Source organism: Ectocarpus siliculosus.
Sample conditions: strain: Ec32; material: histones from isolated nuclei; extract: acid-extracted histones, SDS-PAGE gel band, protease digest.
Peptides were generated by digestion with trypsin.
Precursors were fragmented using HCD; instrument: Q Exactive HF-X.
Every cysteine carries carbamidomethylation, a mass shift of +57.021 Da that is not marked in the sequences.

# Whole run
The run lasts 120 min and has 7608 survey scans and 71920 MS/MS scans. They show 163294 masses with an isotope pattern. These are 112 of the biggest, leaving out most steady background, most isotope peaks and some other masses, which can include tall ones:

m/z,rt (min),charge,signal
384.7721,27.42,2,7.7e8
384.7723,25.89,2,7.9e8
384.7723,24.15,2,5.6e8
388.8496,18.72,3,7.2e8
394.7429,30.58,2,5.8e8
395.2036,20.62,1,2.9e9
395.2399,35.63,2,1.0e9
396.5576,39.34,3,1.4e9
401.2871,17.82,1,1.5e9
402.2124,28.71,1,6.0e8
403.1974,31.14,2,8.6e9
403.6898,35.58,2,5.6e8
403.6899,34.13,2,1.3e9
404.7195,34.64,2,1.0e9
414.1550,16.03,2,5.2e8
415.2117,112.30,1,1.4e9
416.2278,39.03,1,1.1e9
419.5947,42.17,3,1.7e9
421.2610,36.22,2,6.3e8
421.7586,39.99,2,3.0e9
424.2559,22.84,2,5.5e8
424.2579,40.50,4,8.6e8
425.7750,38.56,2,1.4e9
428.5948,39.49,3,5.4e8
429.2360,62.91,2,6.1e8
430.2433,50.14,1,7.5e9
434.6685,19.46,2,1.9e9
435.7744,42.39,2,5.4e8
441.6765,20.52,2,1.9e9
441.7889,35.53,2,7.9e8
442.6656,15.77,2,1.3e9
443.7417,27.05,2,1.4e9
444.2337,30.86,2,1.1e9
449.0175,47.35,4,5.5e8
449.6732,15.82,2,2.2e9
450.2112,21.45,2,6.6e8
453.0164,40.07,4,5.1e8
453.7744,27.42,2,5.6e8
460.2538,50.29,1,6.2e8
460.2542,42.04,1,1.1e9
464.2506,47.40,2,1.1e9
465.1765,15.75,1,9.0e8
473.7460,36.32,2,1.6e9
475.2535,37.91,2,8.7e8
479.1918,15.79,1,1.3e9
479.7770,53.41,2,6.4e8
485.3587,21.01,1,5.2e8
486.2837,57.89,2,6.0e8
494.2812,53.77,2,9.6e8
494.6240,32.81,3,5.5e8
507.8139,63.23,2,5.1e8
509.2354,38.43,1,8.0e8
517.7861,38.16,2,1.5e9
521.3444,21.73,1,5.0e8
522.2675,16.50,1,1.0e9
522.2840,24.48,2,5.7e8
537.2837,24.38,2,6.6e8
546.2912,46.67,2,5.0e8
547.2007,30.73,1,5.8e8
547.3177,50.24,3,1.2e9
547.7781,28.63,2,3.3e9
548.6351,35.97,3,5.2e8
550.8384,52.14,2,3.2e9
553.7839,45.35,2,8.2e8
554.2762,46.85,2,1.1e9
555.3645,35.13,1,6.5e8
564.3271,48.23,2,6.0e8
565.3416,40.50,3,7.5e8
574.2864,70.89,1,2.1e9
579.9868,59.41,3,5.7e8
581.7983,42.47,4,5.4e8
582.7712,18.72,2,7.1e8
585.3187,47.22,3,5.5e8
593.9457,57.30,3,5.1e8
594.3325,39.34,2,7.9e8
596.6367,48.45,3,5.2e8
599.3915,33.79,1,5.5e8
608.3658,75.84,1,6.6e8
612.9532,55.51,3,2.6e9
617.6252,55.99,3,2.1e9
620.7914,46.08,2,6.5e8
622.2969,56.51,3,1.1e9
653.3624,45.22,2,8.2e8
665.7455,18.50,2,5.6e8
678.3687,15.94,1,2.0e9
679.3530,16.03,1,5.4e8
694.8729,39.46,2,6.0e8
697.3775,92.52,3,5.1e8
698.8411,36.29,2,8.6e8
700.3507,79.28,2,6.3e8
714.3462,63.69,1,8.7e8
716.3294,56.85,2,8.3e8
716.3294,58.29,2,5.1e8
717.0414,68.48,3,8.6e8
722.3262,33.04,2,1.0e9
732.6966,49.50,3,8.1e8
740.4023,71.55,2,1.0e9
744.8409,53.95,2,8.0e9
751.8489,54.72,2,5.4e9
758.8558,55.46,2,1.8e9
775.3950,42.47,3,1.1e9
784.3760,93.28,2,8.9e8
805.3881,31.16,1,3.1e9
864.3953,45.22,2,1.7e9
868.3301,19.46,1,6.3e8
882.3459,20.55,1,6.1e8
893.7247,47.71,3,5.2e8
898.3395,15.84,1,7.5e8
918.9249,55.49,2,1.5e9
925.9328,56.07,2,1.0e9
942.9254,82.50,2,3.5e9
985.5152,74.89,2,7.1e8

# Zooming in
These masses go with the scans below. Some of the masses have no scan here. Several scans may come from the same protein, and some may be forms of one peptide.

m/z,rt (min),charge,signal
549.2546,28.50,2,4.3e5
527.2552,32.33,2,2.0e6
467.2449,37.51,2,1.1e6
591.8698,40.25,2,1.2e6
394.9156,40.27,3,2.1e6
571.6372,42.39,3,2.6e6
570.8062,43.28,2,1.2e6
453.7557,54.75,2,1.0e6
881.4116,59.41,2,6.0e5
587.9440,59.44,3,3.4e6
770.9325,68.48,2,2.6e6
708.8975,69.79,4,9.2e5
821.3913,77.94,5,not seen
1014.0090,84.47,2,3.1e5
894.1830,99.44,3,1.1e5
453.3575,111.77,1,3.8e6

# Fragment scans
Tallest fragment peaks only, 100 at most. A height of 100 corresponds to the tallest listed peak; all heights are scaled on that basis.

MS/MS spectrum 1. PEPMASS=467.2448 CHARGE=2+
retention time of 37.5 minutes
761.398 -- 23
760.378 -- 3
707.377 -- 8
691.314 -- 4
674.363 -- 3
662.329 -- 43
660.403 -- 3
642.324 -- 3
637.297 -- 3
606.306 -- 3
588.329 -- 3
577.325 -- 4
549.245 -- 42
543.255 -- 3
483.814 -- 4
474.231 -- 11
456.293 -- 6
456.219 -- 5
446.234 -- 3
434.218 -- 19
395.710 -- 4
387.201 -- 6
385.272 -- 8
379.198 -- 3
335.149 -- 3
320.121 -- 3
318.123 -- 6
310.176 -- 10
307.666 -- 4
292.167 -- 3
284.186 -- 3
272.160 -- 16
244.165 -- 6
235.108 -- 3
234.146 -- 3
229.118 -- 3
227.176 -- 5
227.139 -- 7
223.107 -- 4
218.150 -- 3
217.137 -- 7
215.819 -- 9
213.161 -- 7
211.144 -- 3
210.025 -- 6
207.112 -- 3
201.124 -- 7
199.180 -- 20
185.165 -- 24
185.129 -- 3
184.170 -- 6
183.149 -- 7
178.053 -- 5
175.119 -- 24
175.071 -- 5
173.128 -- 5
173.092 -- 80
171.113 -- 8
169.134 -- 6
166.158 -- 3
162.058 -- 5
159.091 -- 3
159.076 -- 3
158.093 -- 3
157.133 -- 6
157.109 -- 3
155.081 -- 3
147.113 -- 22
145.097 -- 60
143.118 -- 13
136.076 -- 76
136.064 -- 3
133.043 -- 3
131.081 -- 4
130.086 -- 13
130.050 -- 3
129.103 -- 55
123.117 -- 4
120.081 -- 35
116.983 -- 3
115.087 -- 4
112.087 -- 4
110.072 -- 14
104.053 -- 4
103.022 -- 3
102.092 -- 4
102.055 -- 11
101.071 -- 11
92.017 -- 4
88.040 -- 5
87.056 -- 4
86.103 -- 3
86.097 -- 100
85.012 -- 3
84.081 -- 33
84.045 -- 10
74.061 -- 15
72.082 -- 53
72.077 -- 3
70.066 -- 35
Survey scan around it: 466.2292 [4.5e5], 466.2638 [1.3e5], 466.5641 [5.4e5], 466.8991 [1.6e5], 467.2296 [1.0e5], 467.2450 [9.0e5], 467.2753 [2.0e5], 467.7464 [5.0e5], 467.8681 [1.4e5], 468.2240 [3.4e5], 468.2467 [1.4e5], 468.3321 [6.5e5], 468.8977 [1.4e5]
Proposed sequence: TAVIDVCR
Conf.: 99%
Fragment matches: {"175.119": "y1 +R", "335.149": "y2 +C", "434.218": "y3 +V", "549.245": "y4 +D", "662.329": "y5 +I", "761.398": "y6 +V", "173.092": "b2 +TA", "272.160": "b3 +V", "157.109": "y1-H2O", "158.093": "y1-NH3", "318.123": "y2-NH3", "155.081": "b2-H2O", "74.061": "a1", "145.097": "a2", "244.165": "a3", "143.118": "int(AV-CO)", "171.113": "int(AV)", "185.165": "int(VI-CO)", "201.124": "int(ID-CO)", "213.161": "int(VI)", "229.118": "int(ID)", "72.082": "imm(V)", "86.097": "imm(L/I)", "88.040": "imm(D)", "112.087": "imm(R-NH3)", "133.043": "imm(C(cam))"}

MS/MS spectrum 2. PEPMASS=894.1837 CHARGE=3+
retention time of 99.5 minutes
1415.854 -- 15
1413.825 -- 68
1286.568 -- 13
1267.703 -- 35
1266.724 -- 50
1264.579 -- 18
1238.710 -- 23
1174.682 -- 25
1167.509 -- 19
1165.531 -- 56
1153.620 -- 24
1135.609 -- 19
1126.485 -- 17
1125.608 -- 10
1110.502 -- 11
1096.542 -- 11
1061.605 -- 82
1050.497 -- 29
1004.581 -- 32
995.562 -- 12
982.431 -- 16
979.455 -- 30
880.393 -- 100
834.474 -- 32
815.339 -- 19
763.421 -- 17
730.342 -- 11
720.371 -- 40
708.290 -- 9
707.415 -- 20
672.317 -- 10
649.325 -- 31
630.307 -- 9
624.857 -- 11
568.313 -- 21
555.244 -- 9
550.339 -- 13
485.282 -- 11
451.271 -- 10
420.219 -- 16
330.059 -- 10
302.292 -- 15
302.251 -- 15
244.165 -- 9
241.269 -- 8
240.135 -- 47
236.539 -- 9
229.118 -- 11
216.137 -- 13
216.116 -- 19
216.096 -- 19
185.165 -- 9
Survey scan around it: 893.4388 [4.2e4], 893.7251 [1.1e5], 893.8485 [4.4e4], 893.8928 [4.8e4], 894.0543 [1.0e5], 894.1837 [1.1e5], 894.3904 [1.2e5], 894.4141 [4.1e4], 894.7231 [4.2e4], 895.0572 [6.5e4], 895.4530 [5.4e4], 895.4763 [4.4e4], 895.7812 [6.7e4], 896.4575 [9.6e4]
Proposed sequence: LDLNRNGLVGTIPAALGGLANVVYLR with an M+1 precursor
Conf.: 90%
Fragment matches: {"451.271": "y3 +YLR", "550.339": "y4 +V", "834.474": "y7 +ANV", "1004.581": "y9 +GL", "1061.605": "y10 +G", "1174.682": "y11 +L", "1413.825": "y14 +PAA", "707.415": "y14^2", "229.118": "b2 +LD", "995.562": "b9", "1153.620": "b11 +GT", "1266.724": "b12 +I", "1135.609": "b11-H2O", "568.313": "b11-H2O^2", "624.857": "b12-H2O^2", "240.135": "int(PAA)"}

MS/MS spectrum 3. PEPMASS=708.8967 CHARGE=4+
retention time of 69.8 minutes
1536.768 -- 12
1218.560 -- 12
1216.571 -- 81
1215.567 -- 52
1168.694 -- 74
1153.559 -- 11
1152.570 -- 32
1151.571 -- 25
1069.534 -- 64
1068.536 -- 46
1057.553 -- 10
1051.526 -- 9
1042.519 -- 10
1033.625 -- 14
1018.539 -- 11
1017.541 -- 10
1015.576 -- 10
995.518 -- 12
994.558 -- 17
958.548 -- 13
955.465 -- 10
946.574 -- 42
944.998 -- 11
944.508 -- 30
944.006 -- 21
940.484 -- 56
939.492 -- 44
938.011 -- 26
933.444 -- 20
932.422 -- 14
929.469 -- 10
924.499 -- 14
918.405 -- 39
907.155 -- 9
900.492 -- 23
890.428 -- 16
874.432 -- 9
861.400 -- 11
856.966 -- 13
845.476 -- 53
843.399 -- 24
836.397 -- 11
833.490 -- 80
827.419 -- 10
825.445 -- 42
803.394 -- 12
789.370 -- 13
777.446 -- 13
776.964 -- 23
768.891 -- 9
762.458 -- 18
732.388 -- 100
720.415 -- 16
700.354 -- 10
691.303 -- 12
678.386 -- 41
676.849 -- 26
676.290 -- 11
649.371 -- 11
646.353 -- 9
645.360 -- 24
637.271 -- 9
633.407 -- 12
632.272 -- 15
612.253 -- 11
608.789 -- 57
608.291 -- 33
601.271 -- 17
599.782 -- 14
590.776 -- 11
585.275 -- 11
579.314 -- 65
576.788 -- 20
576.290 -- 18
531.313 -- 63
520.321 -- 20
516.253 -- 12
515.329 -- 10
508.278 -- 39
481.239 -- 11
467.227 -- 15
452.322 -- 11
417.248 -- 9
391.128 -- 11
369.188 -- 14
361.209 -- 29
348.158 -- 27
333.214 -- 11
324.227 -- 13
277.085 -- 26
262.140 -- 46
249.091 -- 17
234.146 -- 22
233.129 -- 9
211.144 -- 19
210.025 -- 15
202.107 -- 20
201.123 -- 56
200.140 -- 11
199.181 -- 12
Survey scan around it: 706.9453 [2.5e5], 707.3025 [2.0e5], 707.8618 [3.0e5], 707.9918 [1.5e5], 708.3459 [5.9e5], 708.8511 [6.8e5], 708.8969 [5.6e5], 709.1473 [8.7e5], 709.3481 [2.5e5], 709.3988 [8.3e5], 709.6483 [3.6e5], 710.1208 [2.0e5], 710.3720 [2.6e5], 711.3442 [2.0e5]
Proposed sequence: IGLVHLEALSSCANAKPLIISNPTVSK
Conf.: 99%
Fragment matches: {"234.146": "y2 +SK", "333.214": "y3 +V", "531.313": "y5 +PT", "645.360": "y6 +N", "732.388": "y7 +S", "845.476": "y8 +I", "958.548": "y9 +I", "1168.694": "y11 +PL", "776.964": "y15^2", "856.966": "y16^2 +C", "900.492": "y17^2 +S", "944.006": "y18^2 +S", "907.155": "y26^3", "520.321": "b5", "633.407": "b6 +L", "762.458": "b7 +E", "833.490": "b8 +A", "417.248": "b8^2", "946.574": "b9 +L", "1536.768": "b15", "768.891": "b15^2", "938.011": "b18^2 +KPL", "994.558": "b19^2 +I", "1015.576": "b10-H2O", "324.227": "int(PLI)", "452.322": "int(KPLI)", "944.508": "y18^2 isotope"}
Apparently also in the isolation window: TVM(ox)ENFVAFVDK, 2+, precursor 708.35. Ions: b2 201.123, y2 262.140, b3 348.158, y3 361.209, y4 508.278, y5 579.314, y6 678.386, y7 825.445, y8 939.492, y9 1068.536, y10 1215.567

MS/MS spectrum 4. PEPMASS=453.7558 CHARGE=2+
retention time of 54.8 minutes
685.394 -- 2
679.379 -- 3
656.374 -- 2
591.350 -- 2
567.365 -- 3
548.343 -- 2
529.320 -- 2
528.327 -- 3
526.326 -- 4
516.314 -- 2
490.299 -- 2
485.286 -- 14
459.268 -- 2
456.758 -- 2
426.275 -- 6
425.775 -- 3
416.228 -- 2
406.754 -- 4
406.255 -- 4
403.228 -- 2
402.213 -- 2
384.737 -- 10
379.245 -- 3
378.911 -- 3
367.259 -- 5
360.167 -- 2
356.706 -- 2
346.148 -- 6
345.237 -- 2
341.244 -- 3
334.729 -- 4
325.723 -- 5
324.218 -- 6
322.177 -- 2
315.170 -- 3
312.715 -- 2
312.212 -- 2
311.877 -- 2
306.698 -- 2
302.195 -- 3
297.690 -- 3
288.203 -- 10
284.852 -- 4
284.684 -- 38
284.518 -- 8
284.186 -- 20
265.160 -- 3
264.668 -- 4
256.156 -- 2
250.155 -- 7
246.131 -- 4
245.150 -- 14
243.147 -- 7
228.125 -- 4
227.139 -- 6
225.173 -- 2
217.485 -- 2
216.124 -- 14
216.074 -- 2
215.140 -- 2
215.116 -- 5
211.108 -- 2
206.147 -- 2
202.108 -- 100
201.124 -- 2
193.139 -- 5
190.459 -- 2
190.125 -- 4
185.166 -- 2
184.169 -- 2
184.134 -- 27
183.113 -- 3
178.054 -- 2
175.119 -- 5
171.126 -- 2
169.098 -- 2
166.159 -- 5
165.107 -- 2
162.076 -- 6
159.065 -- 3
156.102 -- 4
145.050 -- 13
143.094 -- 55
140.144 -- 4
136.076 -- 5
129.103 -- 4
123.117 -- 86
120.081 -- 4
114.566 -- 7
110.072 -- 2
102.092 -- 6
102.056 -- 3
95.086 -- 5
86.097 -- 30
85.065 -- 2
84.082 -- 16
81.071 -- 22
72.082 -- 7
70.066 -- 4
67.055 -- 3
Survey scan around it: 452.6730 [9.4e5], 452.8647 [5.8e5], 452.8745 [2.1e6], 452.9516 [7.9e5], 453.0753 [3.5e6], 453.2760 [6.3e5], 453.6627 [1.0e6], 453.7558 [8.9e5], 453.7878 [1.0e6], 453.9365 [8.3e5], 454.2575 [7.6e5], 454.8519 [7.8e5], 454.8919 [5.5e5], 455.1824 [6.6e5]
Proposed sequence: LNYLDIR
Conf.: 90%
Fragment matches: {"175.119": "y1 +R", "288.203": "y2 +I", "403.228": "y3 +D", "516.314": "y4 +L", "679.379": "y5 +Y", "211.108": "b2-NH3", "86.097": "imm(L/I)", "136.076": "imm(Y)"}

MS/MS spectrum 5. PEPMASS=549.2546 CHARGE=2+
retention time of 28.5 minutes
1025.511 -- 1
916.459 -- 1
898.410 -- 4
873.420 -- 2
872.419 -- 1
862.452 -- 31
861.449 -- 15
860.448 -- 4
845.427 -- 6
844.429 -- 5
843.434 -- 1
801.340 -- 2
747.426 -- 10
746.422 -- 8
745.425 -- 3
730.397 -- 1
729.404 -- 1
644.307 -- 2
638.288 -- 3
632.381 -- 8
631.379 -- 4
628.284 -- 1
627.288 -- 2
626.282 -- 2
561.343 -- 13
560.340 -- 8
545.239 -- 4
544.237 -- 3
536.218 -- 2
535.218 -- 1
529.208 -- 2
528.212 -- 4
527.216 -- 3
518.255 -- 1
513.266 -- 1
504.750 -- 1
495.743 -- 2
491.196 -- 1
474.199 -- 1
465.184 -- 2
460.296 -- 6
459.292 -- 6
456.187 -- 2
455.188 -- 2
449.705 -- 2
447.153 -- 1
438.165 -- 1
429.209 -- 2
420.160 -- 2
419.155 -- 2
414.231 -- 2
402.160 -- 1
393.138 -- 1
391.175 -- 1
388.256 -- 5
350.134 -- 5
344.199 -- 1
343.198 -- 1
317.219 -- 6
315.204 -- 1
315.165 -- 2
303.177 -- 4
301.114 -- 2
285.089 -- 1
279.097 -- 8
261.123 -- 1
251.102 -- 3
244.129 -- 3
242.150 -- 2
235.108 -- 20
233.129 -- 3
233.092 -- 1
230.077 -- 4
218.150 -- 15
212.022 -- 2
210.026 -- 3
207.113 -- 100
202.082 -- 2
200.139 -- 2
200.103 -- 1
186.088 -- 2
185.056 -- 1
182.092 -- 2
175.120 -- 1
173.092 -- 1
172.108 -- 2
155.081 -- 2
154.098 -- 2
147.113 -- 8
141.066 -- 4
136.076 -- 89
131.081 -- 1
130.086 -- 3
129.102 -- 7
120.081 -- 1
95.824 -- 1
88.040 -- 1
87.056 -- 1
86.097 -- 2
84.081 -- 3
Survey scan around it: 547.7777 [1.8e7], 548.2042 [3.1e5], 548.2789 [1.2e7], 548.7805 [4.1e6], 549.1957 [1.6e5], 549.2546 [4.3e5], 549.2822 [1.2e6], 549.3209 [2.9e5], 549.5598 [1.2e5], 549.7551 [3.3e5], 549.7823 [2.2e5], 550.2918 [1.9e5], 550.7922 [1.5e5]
Proposed sequence: QAPYGYDQR
Conf.: 25%
Lower-ranked matches: another sequence or form (confidence 75%)
Fragment matches: {"175.120": "y1 +R", "303.177": "y2 +Q", "638.288": "y5 +GYD", "898.410": "y7 +PY", "449.705": "y7^2", "200.103": "b2 +QA", "182.092": "b2-H2O", "172.108": "a2", "88.040": "imm(D)", "136.076": "imm(Y)"}
Apparently also in the isolation window: AYDNATAAVAK, 2+, precursor 547.78. Ions: y1 147.113, y2 218.150, b2 235.108, y3 317.219, b3 350.134, y4 388.256, y5 459.292, y6 560.340, y7 631.379, y9 860.448

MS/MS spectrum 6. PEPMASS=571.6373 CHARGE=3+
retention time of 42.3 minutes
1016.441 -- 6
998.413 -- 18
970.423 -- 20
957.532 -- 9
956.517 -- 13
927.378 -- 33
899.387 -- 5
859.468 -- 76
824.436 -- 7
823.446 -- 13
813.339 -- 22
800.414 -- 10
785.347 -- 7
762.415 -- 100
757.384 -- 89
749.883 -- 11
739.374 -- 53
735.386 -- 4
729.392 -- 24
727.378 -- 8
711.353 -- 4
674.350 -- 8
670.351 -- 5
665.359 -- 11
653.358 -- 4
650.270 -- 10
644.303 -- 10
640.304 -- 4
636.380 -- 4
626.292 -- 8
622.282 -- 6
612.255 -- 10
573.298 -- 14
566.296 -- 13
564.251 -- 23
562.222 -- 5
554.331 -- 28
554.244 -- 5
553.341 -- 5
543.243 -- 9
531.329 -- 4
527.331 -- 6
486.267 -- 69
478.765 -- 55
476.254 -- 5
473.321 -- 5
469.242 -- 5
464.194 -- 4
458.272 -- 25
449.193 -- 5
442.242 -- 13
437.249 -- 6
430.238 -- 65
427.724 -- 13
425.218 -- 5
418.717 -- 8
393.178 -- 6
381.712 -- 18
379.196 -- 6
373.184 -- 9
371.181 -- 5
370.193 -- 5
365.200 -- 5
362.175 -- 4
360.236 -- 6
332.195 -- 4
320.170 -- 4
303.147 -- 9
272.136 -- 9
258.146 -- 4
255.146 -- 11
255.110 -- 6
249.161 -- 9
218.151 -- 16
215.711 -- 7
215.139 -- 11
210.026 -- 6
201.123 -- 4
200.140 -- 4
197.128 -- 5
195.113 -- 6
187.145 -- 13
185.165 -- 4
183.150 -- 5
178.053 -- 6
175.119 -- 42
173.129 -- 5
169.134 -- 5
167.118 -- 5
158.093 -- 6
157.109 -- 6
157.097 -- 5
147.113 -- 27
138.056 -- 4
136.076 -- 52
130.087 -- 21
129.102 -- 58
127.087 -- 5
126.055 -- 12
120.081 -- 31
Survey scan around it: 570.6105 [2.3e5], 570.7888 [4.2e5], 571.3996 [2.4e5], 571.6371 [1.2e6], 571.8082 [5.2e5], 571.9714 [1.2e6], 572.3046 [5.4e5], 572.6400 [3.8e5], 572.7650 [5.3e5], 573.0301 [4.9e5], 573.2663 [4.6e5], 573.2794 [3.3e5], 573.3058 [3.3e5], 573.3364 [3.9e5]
Proposed sequence: LTSRDPSPPPVEYVR
Conf.: 99%
Fragment matches: {"175.119": "y1 +R", "437.249": "y3 +YV", "566.296": "y4 +E", "665.359": "y5 +V", "762.415": "y6 +P", "381.712": "y6^2", "859.468": "y7 +P", "430.238": "y7^2", "956.517": "y8 +P", "478.765": "y8^2", "749.883": "y13^2", "800.414": "y14^2 +T", "215.139": "b2 +LT", "458.272": "b4 +SR", "573.298": "b5 +D", "670.351": "b6 +P", "757.384": "b7 +S", "379.196": "b7^2", "427.724": "b8^2 +P", "476.254": "b9^2 +P", "157.109": "y1-H2O", "158.093": "y1-NH3", "197.128": "b2-H2O", "739.374": "b7-H2O", "370.193": "b7-H2O^2", "418.717": "b8-H2O^2", "711.353": "b13-H2O^2", "187.145": "a2", "729.392": "a7", "167.118": "int(PP-CO)", "195.113": "int(PP)", "272.136": "int(RD)", "136.076": "imm(Y)"}

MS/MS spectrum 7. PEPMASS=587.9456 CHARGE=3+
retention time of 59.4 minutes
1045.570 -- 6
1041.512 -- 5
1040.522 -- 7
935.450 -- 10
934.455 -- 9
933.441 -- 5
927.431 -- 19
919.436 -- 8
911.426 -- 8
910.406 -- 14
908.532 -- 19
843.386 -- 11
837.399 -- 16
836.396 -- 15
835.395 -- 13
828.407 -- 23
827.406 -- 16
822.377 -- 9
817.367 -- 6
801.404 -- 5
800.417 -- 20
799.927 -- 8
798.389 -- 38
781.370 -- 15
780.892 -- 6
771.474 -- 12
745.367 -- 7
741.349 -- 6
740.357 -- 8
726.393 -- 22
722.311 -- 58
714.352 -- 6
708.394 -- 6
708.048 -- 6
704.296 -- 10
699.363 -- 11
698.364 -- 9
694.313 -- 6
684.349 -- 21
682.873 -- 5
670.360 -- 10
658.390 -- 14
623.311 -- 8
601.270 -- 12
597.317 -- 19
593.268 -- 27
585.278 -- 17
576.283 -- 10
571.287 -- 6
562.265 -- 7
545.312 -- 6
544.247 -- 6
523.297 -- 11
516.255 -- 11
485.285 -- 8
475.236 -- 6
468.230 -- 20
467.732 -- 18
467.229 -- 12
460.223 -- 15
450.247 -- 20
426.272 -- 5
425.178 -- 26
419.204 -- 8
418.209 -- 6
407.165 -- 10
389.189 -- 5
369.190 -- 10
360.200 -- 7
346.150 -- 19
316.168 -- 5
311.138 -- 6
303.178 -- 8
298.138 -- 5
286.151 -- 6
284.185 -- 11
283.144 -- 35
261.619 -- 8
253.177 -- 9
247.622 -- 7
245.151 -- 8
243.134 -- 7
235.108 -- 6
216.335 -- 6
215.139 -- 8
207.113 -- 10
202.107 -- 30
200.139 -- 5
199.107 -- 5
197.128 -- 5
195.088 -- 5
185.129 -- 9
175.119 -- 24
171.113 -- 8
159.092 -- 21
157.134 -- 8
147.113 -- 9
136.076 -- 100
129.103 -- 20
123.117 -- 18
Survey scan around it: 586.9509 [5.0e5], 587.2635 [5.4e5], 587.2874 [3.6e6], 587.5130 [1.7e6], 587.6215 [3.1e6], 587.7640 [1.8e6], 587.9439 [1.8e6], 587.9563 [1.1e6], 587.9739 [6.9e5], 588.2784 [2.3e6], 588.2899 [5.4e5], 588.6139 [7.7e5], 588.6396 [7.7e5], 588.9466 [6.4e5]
Proposed sequence: HGETPAELENSFFQR
Conf.: 99%
Fragment matches: {"175.119": "y1 +R", "303.178": "y2 +Q", "450.247": "y3 +F", "597.317": "y4 +F", "684.349": "y5 +S", "798.389": "y6 +N", "927.431": "y7 +E", "1040.522": "y8 +L", "585.278": "y9^2 +E", "195.088": "b2 +HG", "425.178": "b4 +ET", "261.619": "b5^2 +P", "593.268": "b6 +A", "722.311": "b7 +E", "835.395": "b8 +L", "286.151": "y2-NH3", "781.370": "y6-NH3", "910.406": "y7-NH3", "576.283": "y9-H2O^2", "407.165": "b4-H2O", "704.296": "b7-H2O", "694.313": "a7", "298.138": "int(PAE)"}

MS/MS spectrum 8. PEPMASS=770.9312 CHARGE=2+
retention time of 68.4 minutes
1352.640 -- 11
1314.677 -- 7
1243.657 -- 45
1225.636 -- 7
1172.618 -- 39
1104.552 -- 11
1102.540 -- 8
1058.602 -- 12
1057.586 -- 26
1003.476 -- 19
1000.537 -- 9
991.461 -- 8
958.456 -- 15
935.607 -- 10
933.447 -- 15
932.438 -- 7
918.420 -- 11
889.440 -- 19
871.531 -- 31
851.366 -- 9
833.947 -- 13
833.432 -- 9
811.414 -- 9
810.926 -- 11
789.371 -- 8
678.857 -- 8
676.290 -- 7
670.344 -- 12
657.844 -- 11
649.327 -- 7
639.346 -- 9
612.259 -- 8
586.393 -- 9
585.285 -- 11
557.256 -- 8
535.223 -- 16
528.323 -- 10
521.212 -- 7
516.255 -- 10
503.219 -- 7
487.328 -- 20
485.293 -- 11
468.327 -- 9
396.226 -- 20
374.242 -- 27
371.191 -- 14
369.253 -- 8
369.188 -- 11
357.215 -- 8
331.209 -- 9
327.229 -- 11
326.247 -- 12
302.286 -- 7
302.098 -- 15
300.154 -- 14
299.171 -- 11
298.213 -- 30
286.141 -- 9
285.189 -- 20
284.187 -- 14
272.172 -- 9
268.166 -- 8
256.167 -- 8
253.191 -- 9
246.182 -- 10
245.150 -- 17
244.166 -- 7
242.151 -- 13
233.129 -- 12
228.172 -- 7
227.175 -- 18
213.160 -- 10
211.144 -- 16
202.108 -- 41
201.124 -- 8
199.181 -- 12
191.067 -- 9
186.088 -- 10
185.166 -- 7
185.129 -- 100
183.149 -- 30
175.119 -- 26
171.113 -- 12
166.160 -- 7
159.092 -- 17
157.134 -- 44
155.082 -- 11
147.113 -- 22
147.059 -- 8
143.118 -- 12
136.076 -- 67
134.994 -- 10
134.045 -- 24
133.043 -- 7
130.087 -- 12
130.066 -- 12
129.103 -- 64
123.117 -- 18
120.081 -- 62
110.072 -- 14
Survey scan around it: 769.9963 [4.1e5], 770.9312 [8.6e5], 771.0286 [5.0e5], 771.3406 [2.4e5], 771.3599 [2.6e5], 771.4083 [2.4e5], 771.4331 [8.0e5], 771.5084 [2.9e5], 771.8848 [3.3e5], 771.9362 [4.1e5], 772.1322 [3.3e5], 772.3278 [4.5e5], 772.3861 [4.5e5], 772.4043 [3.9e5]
Proposed sequence: IAIADGEVGEVIQVK
Conf.: 99%
Fragment matches: {"147.113": "y1 +K", "246.182": "y2 +V", "374.242": "y3 +Q", "487.328": "y4 +I", "586.393": "y5 +V", "871.531": "y8 +VGE", "1057.586": "y10 +GE", "1172.618": "y11 +D", "1243.657": "y12 +A", "185.129": "b2 +IA", "298.213": "b3 +I", "369.253": "b4 +A", "670.344": "b7 +DGE", "129.103": "y1-H2O", "130.087": "y1-NH3", "228.172": "y2-H2O", "357.215": "y3-NH3", "1225.636": "y12-H2O", "157.134": "a2", "256.167": "int(AIA)", "286.141": "int(GEV)", "300.154": "int(IAD)", "302.098": "int(DGE)", "371.191": "int(AIAD)"}

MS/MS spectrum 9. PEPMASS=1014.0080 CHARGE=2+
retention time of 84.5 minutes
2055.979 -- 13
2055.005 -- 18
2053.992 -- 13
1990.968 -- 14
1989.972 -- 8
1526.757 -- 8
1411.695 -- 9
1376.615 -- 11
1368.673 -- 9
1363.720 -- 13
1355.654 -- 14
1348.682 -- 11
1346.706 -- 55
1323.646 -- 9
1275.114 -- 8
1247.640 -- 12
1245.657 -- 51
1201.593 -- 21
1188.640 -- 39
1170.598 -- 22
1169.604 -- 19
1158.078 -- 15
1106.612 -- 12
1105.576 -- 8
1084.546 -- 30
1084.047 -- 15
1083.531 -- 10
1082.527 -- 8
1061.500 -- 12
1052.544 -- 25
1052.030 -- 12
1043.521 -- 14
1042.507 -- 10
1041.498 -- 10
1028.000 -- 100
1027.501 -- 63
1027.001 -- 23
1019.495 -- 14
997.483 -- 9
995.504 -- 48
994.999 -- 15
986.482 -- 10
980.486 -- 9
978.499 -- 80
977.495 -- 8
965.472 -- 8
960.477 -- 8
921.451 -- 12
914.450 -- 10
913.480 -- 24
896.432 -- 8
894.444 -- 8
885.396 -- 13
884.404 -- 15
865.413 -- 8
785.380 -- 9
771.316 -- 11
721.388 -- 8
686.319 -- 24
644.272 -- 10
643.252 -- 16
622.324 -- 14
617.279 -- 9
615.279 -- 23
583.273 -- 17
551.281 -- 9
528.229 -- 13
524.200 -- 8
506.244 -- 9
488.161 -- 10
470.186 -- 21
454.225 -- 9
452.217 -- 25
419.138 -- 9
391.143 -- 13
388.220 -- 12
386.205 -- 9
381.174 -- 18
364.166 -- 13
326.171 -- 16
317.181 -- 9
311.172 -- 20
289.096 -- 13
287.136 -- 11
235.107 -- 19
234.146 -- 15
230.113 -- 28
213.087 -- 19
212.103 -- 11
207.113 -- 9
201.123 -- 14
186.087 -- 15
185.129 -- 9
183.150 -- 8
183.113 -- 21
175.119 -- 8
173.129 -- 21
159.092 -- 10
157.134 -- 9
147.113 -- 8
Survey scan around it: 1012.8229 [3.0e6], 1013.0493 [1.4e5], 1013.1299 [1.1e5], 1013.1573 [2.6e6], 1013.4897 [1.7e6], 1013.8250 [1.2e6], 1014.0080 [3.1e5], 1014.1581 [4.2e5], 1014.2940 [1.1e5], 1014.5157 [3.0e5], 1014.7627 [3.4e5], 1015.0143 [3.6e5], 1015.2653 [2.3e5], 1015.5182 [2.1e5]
Proposed sequence: MSFNSLTGPIPSTFGNLSR with an M+1 precursor
Conf.: 90%
Fragment matches: {"175.119": "y1 +R", "978.499": "y9", "1188.640": "y11 +PI", "1245.657": "y12 +G", "1346.706": "y13 +T", "721.388": "y14-H2O^2"}

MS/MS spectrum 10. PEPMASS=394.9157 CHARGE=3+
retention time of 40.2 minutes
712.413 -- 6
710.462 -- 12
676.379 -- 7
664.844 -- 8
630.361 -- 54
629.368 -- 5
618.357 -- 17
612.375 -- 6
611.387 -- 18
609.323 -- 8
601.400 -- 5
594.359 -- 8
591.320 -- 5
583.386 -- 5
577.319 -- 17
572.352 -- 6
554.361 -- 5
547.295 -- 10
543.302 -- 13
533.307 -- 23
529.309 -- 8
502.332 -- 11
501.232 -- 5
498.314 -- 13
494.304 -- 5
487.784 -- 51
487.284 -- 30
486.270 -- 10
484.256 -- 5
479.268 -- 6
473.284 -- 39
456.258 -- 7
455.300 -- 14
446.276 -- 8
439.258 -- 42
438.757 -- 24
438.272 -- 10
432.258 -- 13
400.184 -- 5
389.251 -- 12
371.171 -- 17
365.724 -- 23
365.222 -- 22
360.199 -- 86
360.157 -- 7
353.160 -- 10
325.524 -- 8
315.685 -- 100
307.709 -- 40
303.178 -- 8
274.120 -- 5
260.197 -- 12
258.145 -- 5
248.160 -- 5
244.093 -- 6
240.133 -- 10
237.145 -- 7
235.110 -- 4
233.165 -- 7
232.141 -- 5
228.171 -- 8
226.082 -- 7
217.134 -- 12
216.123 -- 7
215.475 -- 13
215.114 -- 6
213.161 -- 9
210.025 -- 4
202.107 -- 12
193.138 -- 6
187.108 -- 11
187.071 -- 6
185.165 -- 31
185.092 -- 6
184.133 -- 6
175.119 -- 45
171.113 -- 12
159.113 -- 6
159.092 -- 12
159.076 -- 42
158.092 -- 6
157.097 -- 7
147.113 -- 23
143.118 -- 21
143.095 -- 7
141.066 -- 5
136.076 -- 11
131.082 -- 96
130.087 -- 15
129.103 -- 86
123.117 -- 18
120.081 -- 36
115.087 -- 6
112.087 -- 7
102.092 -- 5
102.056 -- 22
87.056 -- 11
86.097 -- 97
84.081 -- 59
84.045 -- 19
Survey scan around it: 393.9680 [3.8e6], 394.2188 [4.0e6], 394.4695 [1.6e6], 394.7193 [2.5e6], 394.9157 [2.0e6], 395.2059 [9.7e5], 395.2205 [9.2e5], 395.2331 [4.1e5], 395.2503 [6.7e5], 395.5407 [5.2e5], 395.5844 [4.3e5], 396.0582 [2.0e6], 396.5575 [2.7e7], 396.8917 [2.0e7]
Proposed sequence: KVINVGVIGAGR
Conf.: 99%
Fragment matches: {"175.119": "y1 +R", "232.141": "y2 +G", "303.178": "y3 +A", "360.199": "y4 +G", "473.284": "y5 +I", "237.145": "y5^2", "572.352": "y6 +V", "629.368": "y7 +G", "228.171": "b2 +KV", "455.300": "b4 +IN", "554.361": "b5 +V", "611.387": "b6 +G", "710.462": "b7 +V", "158.092": "y1-NH3", "215.114": "y2-NH3", "456.258": "y5-NH3", "438.272": "b4-NH3", "594.359": "b6-NH3", "84.081": "imm(K-NH3)", "86.097": "imm(L/I)", "87.056": "imm(N)", "112.087": "imm(R-NH3)"}

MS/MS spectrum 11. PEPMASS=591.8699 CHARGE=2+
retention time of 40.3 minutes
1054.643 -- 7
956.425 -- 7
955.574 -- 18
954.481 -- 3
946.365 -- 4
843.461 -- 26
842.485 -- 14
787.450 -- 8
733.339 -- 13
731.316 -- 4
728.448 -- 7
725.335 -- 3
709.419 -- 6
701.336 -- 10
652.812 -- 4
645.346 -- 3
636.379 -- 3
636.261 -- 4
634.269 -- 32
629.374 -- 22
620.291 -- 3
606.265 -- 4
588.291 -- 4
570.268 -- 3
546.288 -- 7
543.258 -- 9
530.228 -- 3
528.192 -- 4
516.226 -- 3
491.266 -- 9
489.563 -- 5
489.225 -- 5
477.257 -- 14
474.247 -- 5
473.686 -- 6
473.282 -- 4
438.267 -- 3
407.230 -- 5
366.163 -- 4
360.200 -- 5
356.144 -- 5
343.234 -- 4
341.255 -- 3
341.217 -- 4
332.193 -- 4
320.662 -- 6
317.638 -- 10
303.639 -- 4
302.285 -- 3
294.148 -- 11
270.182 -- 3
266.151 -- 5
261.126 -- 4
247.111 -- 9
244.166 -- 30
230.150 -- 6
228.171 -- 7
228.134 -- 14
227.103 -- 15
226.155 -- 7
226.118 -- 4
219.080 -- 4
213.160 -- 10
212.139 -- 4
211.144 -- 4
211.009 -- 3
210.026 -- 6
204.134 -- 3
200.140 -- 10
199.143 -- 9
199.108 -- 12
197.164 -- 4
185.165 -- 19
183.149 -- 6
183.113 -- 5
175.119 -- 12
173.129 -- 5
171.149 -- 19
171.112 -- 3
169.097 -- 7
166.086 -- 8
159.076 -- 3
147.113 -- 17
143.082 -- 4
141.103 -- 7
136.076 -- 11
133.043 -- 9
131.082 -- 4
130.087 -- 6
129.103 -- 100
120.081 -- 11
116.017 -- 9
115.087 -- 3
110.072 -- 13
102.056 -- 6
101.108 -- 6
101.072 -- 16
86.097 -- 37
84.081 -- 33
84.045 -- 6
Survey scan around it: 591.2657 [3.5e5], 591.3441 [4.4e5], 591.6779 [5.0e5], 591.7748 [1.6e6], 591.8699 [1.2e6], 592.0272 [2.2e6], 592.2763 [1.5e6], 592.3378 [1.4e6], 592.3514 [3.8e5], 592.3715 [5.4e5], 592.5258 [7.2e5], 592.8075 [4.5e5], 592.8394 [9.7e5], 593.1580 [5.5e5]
Same neutral mass as scan 10, at another charge and at about the same time. Recurring here: that scan's b2, y1, y4, y5 and y7.
Proposed sequence: KVINVGVIGAGR
Conf.: 98%
Fragment matches: {"175.119": "y1 +R", "360.200": "y4 +GAG", "473.282": "y5 +I", "629.374": "y7 +GV", "728.448": "y8 +V", "842.485": "y9 +N", "955.574": "y10 +I", "1054.643": "y11 +V", "228.171": "b2 +KV", "341.255": "b3 +I", "211.144": "b2-NH3", "438.267": "b4-NH3", "101.108": "a1", "84.081": "imm(K-NH3)", "86.097": "imm(L/I)"}

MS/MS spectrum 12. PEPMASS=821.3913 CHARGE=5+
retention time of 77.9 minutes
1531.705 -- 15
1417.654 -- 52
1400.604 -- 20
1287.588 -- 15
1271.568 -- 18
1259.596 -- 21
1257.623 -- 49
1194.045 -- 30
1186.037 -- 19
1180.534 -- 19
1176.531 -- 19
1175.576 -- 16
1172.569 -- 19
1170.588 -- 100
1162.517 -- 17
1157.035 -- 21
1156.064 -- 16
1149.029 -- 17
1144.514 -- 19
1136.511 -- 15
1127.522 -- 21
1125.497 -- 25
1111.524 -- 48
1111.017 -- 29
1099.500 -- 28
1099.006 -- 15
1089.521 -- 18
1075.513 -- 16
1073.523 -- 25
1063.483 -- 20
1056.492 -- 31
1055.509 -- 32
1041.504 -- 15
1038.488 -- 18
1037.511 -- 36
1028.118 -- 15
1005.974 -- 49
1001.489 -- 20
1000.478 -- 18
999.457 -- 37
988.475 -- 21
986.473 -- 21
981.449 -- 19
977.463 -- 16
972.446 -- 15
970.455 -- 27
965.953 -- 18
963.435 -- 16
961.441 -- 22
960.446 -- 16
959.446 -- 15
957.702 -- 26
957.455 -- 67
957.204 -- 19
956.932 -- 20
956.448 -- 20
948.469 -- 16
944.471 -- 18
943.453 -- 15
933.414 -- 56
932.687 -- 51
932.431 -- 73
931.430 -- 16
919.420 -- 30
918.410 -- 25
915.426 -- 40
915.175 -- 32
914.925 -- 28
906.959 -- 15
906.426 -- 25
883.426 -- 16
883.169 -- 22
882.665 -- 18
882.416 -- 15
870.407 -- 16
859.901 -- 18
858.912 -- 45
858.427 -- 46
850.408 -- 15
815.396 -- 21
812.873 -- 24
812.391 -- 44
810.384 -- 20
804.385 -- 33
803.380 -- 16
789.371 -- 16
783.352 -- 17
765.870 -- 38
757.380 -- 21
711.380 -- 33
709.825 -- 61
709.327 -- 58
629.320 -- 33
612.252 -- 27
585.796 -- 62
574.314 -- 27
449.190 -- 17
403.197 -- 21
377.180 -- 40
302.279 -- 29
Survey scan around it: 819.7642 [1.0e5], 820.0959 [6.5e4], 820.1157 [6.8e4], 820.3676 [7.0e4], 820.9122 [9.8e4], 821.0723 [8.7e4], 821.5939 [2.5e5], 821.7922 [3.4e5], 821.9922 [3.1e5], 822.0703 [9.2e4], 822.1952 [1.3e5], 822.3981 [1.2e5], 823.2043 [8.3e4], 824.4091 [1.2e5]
Proposed sequence: YNVAEFSSDAKDVINHPDVDAVWICSPSQFHADQIK
Conf.: 90%
Fragment matches: {"574.314": "y5", "711.380": "y6 +H", "1073.523": "y9 +SQF", "1170.588": "y10 +P", "585.796": "y10^2", "1257.623": "y11 +S", "629.320": "y11^2", "1417.654": "y12 +C", "709.327": "y12^2", "765.870": "y13^2 +I", "858.912": "y14^2 +W", "1001.489": "y17^2 +DAV", "1157.035": "y20^2 +PDV", "377.180": "b3 +YNV", "1144.514": "b21^2", "1194.045": "b22^2 +V", "1055.509": "y9-H2O", "1056.492": "y9-NH3", "1400.604": "y12-NH3", "850.408": "y14-NH3^2", "1099.500": "y19-H2O^2", "709.825": "y12^2 isotope"}

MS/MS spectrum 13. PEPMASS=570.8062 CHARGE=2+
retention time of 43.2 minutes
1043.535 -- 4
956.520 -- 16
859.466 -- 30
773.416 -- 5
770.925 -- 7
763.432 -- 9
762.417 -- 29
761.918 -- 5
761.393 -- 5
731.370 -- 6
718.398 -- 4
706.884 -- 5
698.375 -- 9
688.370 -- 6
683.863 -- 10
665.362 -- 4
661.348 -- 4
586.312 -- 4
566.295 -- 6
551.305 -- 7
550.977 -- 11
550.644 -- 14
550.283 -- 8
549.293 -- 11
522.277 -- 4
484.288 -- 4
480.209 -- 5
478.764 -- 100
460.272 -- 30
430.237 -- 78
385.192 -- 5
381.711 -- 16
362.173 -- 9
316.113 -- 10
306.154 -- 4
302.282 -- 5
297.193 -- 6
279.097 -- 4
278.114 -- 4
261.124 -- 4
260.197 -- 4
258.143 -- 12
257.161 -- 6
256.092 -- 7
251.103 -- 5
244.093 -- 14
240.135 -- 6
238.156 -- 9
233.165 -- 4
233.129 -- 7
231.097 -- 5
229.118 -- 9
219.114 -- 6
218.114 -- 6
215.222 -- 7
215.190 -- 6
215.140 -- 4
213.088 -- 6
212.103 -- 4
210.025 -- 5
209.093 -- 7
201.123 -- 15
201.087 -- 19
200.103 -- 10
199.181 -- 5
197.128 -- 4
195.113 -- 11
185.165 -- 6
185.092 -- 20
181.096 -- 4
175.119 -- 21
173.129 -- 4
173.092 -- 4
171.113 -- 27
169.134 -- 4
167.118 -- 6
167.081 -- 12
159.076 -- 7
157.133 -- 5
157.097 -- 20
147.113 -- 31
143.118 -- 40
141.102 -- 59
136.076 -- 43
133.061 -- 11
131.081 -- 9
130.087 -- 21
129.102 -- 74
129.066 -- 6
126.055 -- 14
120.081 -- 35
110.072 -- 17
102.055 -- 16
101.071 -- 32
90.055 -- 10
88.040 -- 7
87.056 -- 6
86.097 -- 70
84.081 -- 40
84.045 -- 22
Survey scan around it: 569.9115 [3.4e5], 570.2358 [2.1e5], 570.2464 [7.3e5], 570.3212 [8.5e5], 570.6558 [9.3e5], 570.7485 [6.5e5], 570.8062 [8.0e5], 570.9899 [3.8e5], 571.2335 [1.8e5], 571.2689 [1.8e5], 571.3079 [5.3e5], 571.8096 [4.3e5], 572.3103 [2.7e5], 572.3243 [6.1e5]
Against scan 6, this peptide measures about 572.29 Da lighter. The peaks in common include that scan's y4, y5, y6, y6^2, y7, y7^2, y8 and y8^2. Moved by the same mass: scan 6's b7 to 185.092 (b2 here).
Proposed sequence: PSPPPVEYVR
Conf.: 99%
Fragment matches: {"175.119": "y1 +R", "566.295": "y4 +EYV", "665.362": "y5 +V", "762.417": "y6 +P", "381.711": "y6^2", "859.466": "y7 +P", "430.237": "y7^2", "956.520": "y8 +P", "478.764": "y8^2", "522.277": "y9^2 +S", "185.092": "b2 +PS", "257.161": "y2-NH3", "167.081": "b2-H2O", "157.097": "a2", "84.045": "imm(E-H2O)", "102.055": "imm(E)", "136.076": "imm(Y)"}

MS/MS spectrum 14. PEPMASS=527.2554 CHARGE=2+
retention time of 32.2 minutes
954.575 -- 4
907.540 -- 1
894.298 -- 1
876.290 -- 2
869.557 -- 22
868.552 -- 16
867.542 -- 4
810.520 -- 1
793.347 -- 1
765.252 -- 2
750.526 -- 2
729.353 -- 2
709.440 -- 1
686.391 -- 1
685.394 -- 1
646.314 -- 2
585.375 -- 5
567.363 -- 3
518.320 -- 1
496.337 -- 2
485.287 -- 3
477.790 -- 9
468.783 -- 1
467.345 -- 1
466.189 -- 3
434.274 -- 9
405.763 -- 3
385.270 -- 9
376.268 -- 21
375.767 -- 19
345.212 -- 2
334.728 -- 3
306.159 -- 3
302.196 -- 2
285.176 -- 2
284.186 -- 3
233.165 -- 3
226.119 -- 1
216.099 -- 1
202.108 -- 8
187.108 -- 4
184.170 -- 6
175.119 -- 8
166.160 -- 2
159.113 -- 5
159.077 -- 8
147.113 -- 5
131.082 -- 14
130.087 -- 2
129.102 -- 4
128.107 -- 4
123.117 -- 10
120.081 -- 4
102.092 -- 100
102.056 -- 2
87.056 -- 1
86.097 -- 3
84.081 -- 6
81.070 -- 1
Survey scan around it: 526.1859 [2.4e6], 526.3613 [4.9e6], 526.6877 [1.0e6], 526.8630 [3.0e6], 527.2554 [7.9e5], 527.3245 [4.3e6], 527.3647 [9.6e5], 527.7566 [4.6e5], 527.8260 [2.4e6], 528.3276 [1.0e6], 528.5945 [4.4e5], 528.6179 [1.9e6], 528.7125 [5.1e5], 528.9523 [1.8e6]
Proposed sequence: FLM(ox)GSEPTR
Conf.: 90%
Fragment matches: {"175.119": "y1 +R", "646.314": "y6", "793.347": "y7 +M(ox)", "729.353": "y7-CH4SO", "233.165": "a2", "86.097": "imm(L/I)", "102.056": "imm(E)", "120.081": "imm(F)"}
Apparently also in the isolation window: VSGPVRLPTK, 2+, precursor 527.32. Ions: y1 147.113, b2 187.108, y3 345.212, b7 709.440, y7 810.520, y8 867.542, b9 907.540, y9 954.575

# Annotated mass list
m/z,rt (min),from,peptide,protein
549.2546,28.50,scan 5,QAPYGYDQR (only a guess),"Myo-inositol dehydrogenase myo-inositol dehydrogenase (D7FVN4), if the peptide is right"
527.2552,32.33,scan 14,FLM(ox)GSEPTR,Myo-inositol dehydrogenase myo-inositol dehydrogenase (D7FVN4)
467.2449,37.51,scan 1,TAVIDVCR,Myo-inositol dehydrogenase myo-inositol dehydrogenase (D7FVN4)
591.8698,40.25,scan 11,KVINVGVIGAGR,Myo-inositol dehydrogenase myo-inositol dehydrogenase (D7FVN4)
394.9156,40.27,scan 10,KVINVGVIGAGR,Myo-inositol dehydrogenase myo-inositol dehydrogenase (D7FVN4)
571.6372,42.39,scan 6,LTSRDPSPPPVEYVR,Myo-inositol dehydrogenase myo-inositol dehydrogenase (D7FVN4)
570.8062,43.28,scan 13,PSPPPVEYVR,Myo-inositol dehydrogenase myo-inositol dehydrogenase (D7FVN4)
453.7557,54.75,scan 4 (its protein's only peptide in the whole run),LNYLDIR,Hypothetical leucine rich repeat protein (D7FQH2) (rests on one peptide)
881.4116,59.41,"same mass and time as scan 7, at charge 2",HGETPAELENSFFQR,Myo-inositol dehydrogenase myo-inositol dehydrogenase (D7FVN4)
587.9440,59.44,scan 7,HGETPAELENSFFQR,Myo-inositol dehydrogenase myo-inositol dehydrogenase (D7FVN4)
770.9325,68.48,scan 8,IAIADGEVGEVIQVK,Myo-inositol dehydrogenase myo-inositol dehydrogenase (D7FVN4)
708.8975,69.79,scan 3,IGLVHLEALSSCANAKPLIISNPTVSK,Myo-inositol dehydrogenase myo-inositol dehydrogenase (D7FVN4)
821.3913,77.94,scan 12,YNVAEFSSDAKDVINHPDVDAVWICSPSQFHADQIK,Myo-inositol dehydrogenase myo-inositol dehydrogenase (D7FVN4)
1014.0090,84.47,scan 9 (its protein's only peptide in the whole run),MSFNSLTGPIPSTFGNLSR with an M+1 precursor,Hypothetical leucine rich repeat protein (D7FQH2) (rests on one peptide)
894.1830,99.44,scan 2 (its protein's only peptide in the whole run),LDLNRNGLVGTIPAALGGLANVVYLR with an M+1 precursor,Hypothetical leucine rich repeat protein (D7FQH2) (rests on one peptide)
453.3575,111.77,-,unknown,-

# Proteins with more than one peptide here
- Scans 1, 3, 6, 7, 8, 10, 11, 12, 13 and 14: 9 peptides of Myo-inositol dehydrogenase myo-inositol dehydrogenase (Esi_0297_0006, D7FVN4). These scans cover residues 83-121, 129-164, 217-246, 265-273, 309-316 and 444-458 of its 468 residues. Scan 5 may belong here too.
- Scans 2, 4 and 9: 3 peptides of Hypothetical leucine rich repeat protein (Esi_0200_0010, D7FQH2). These scans cover residues 55-106 of its 237 residues.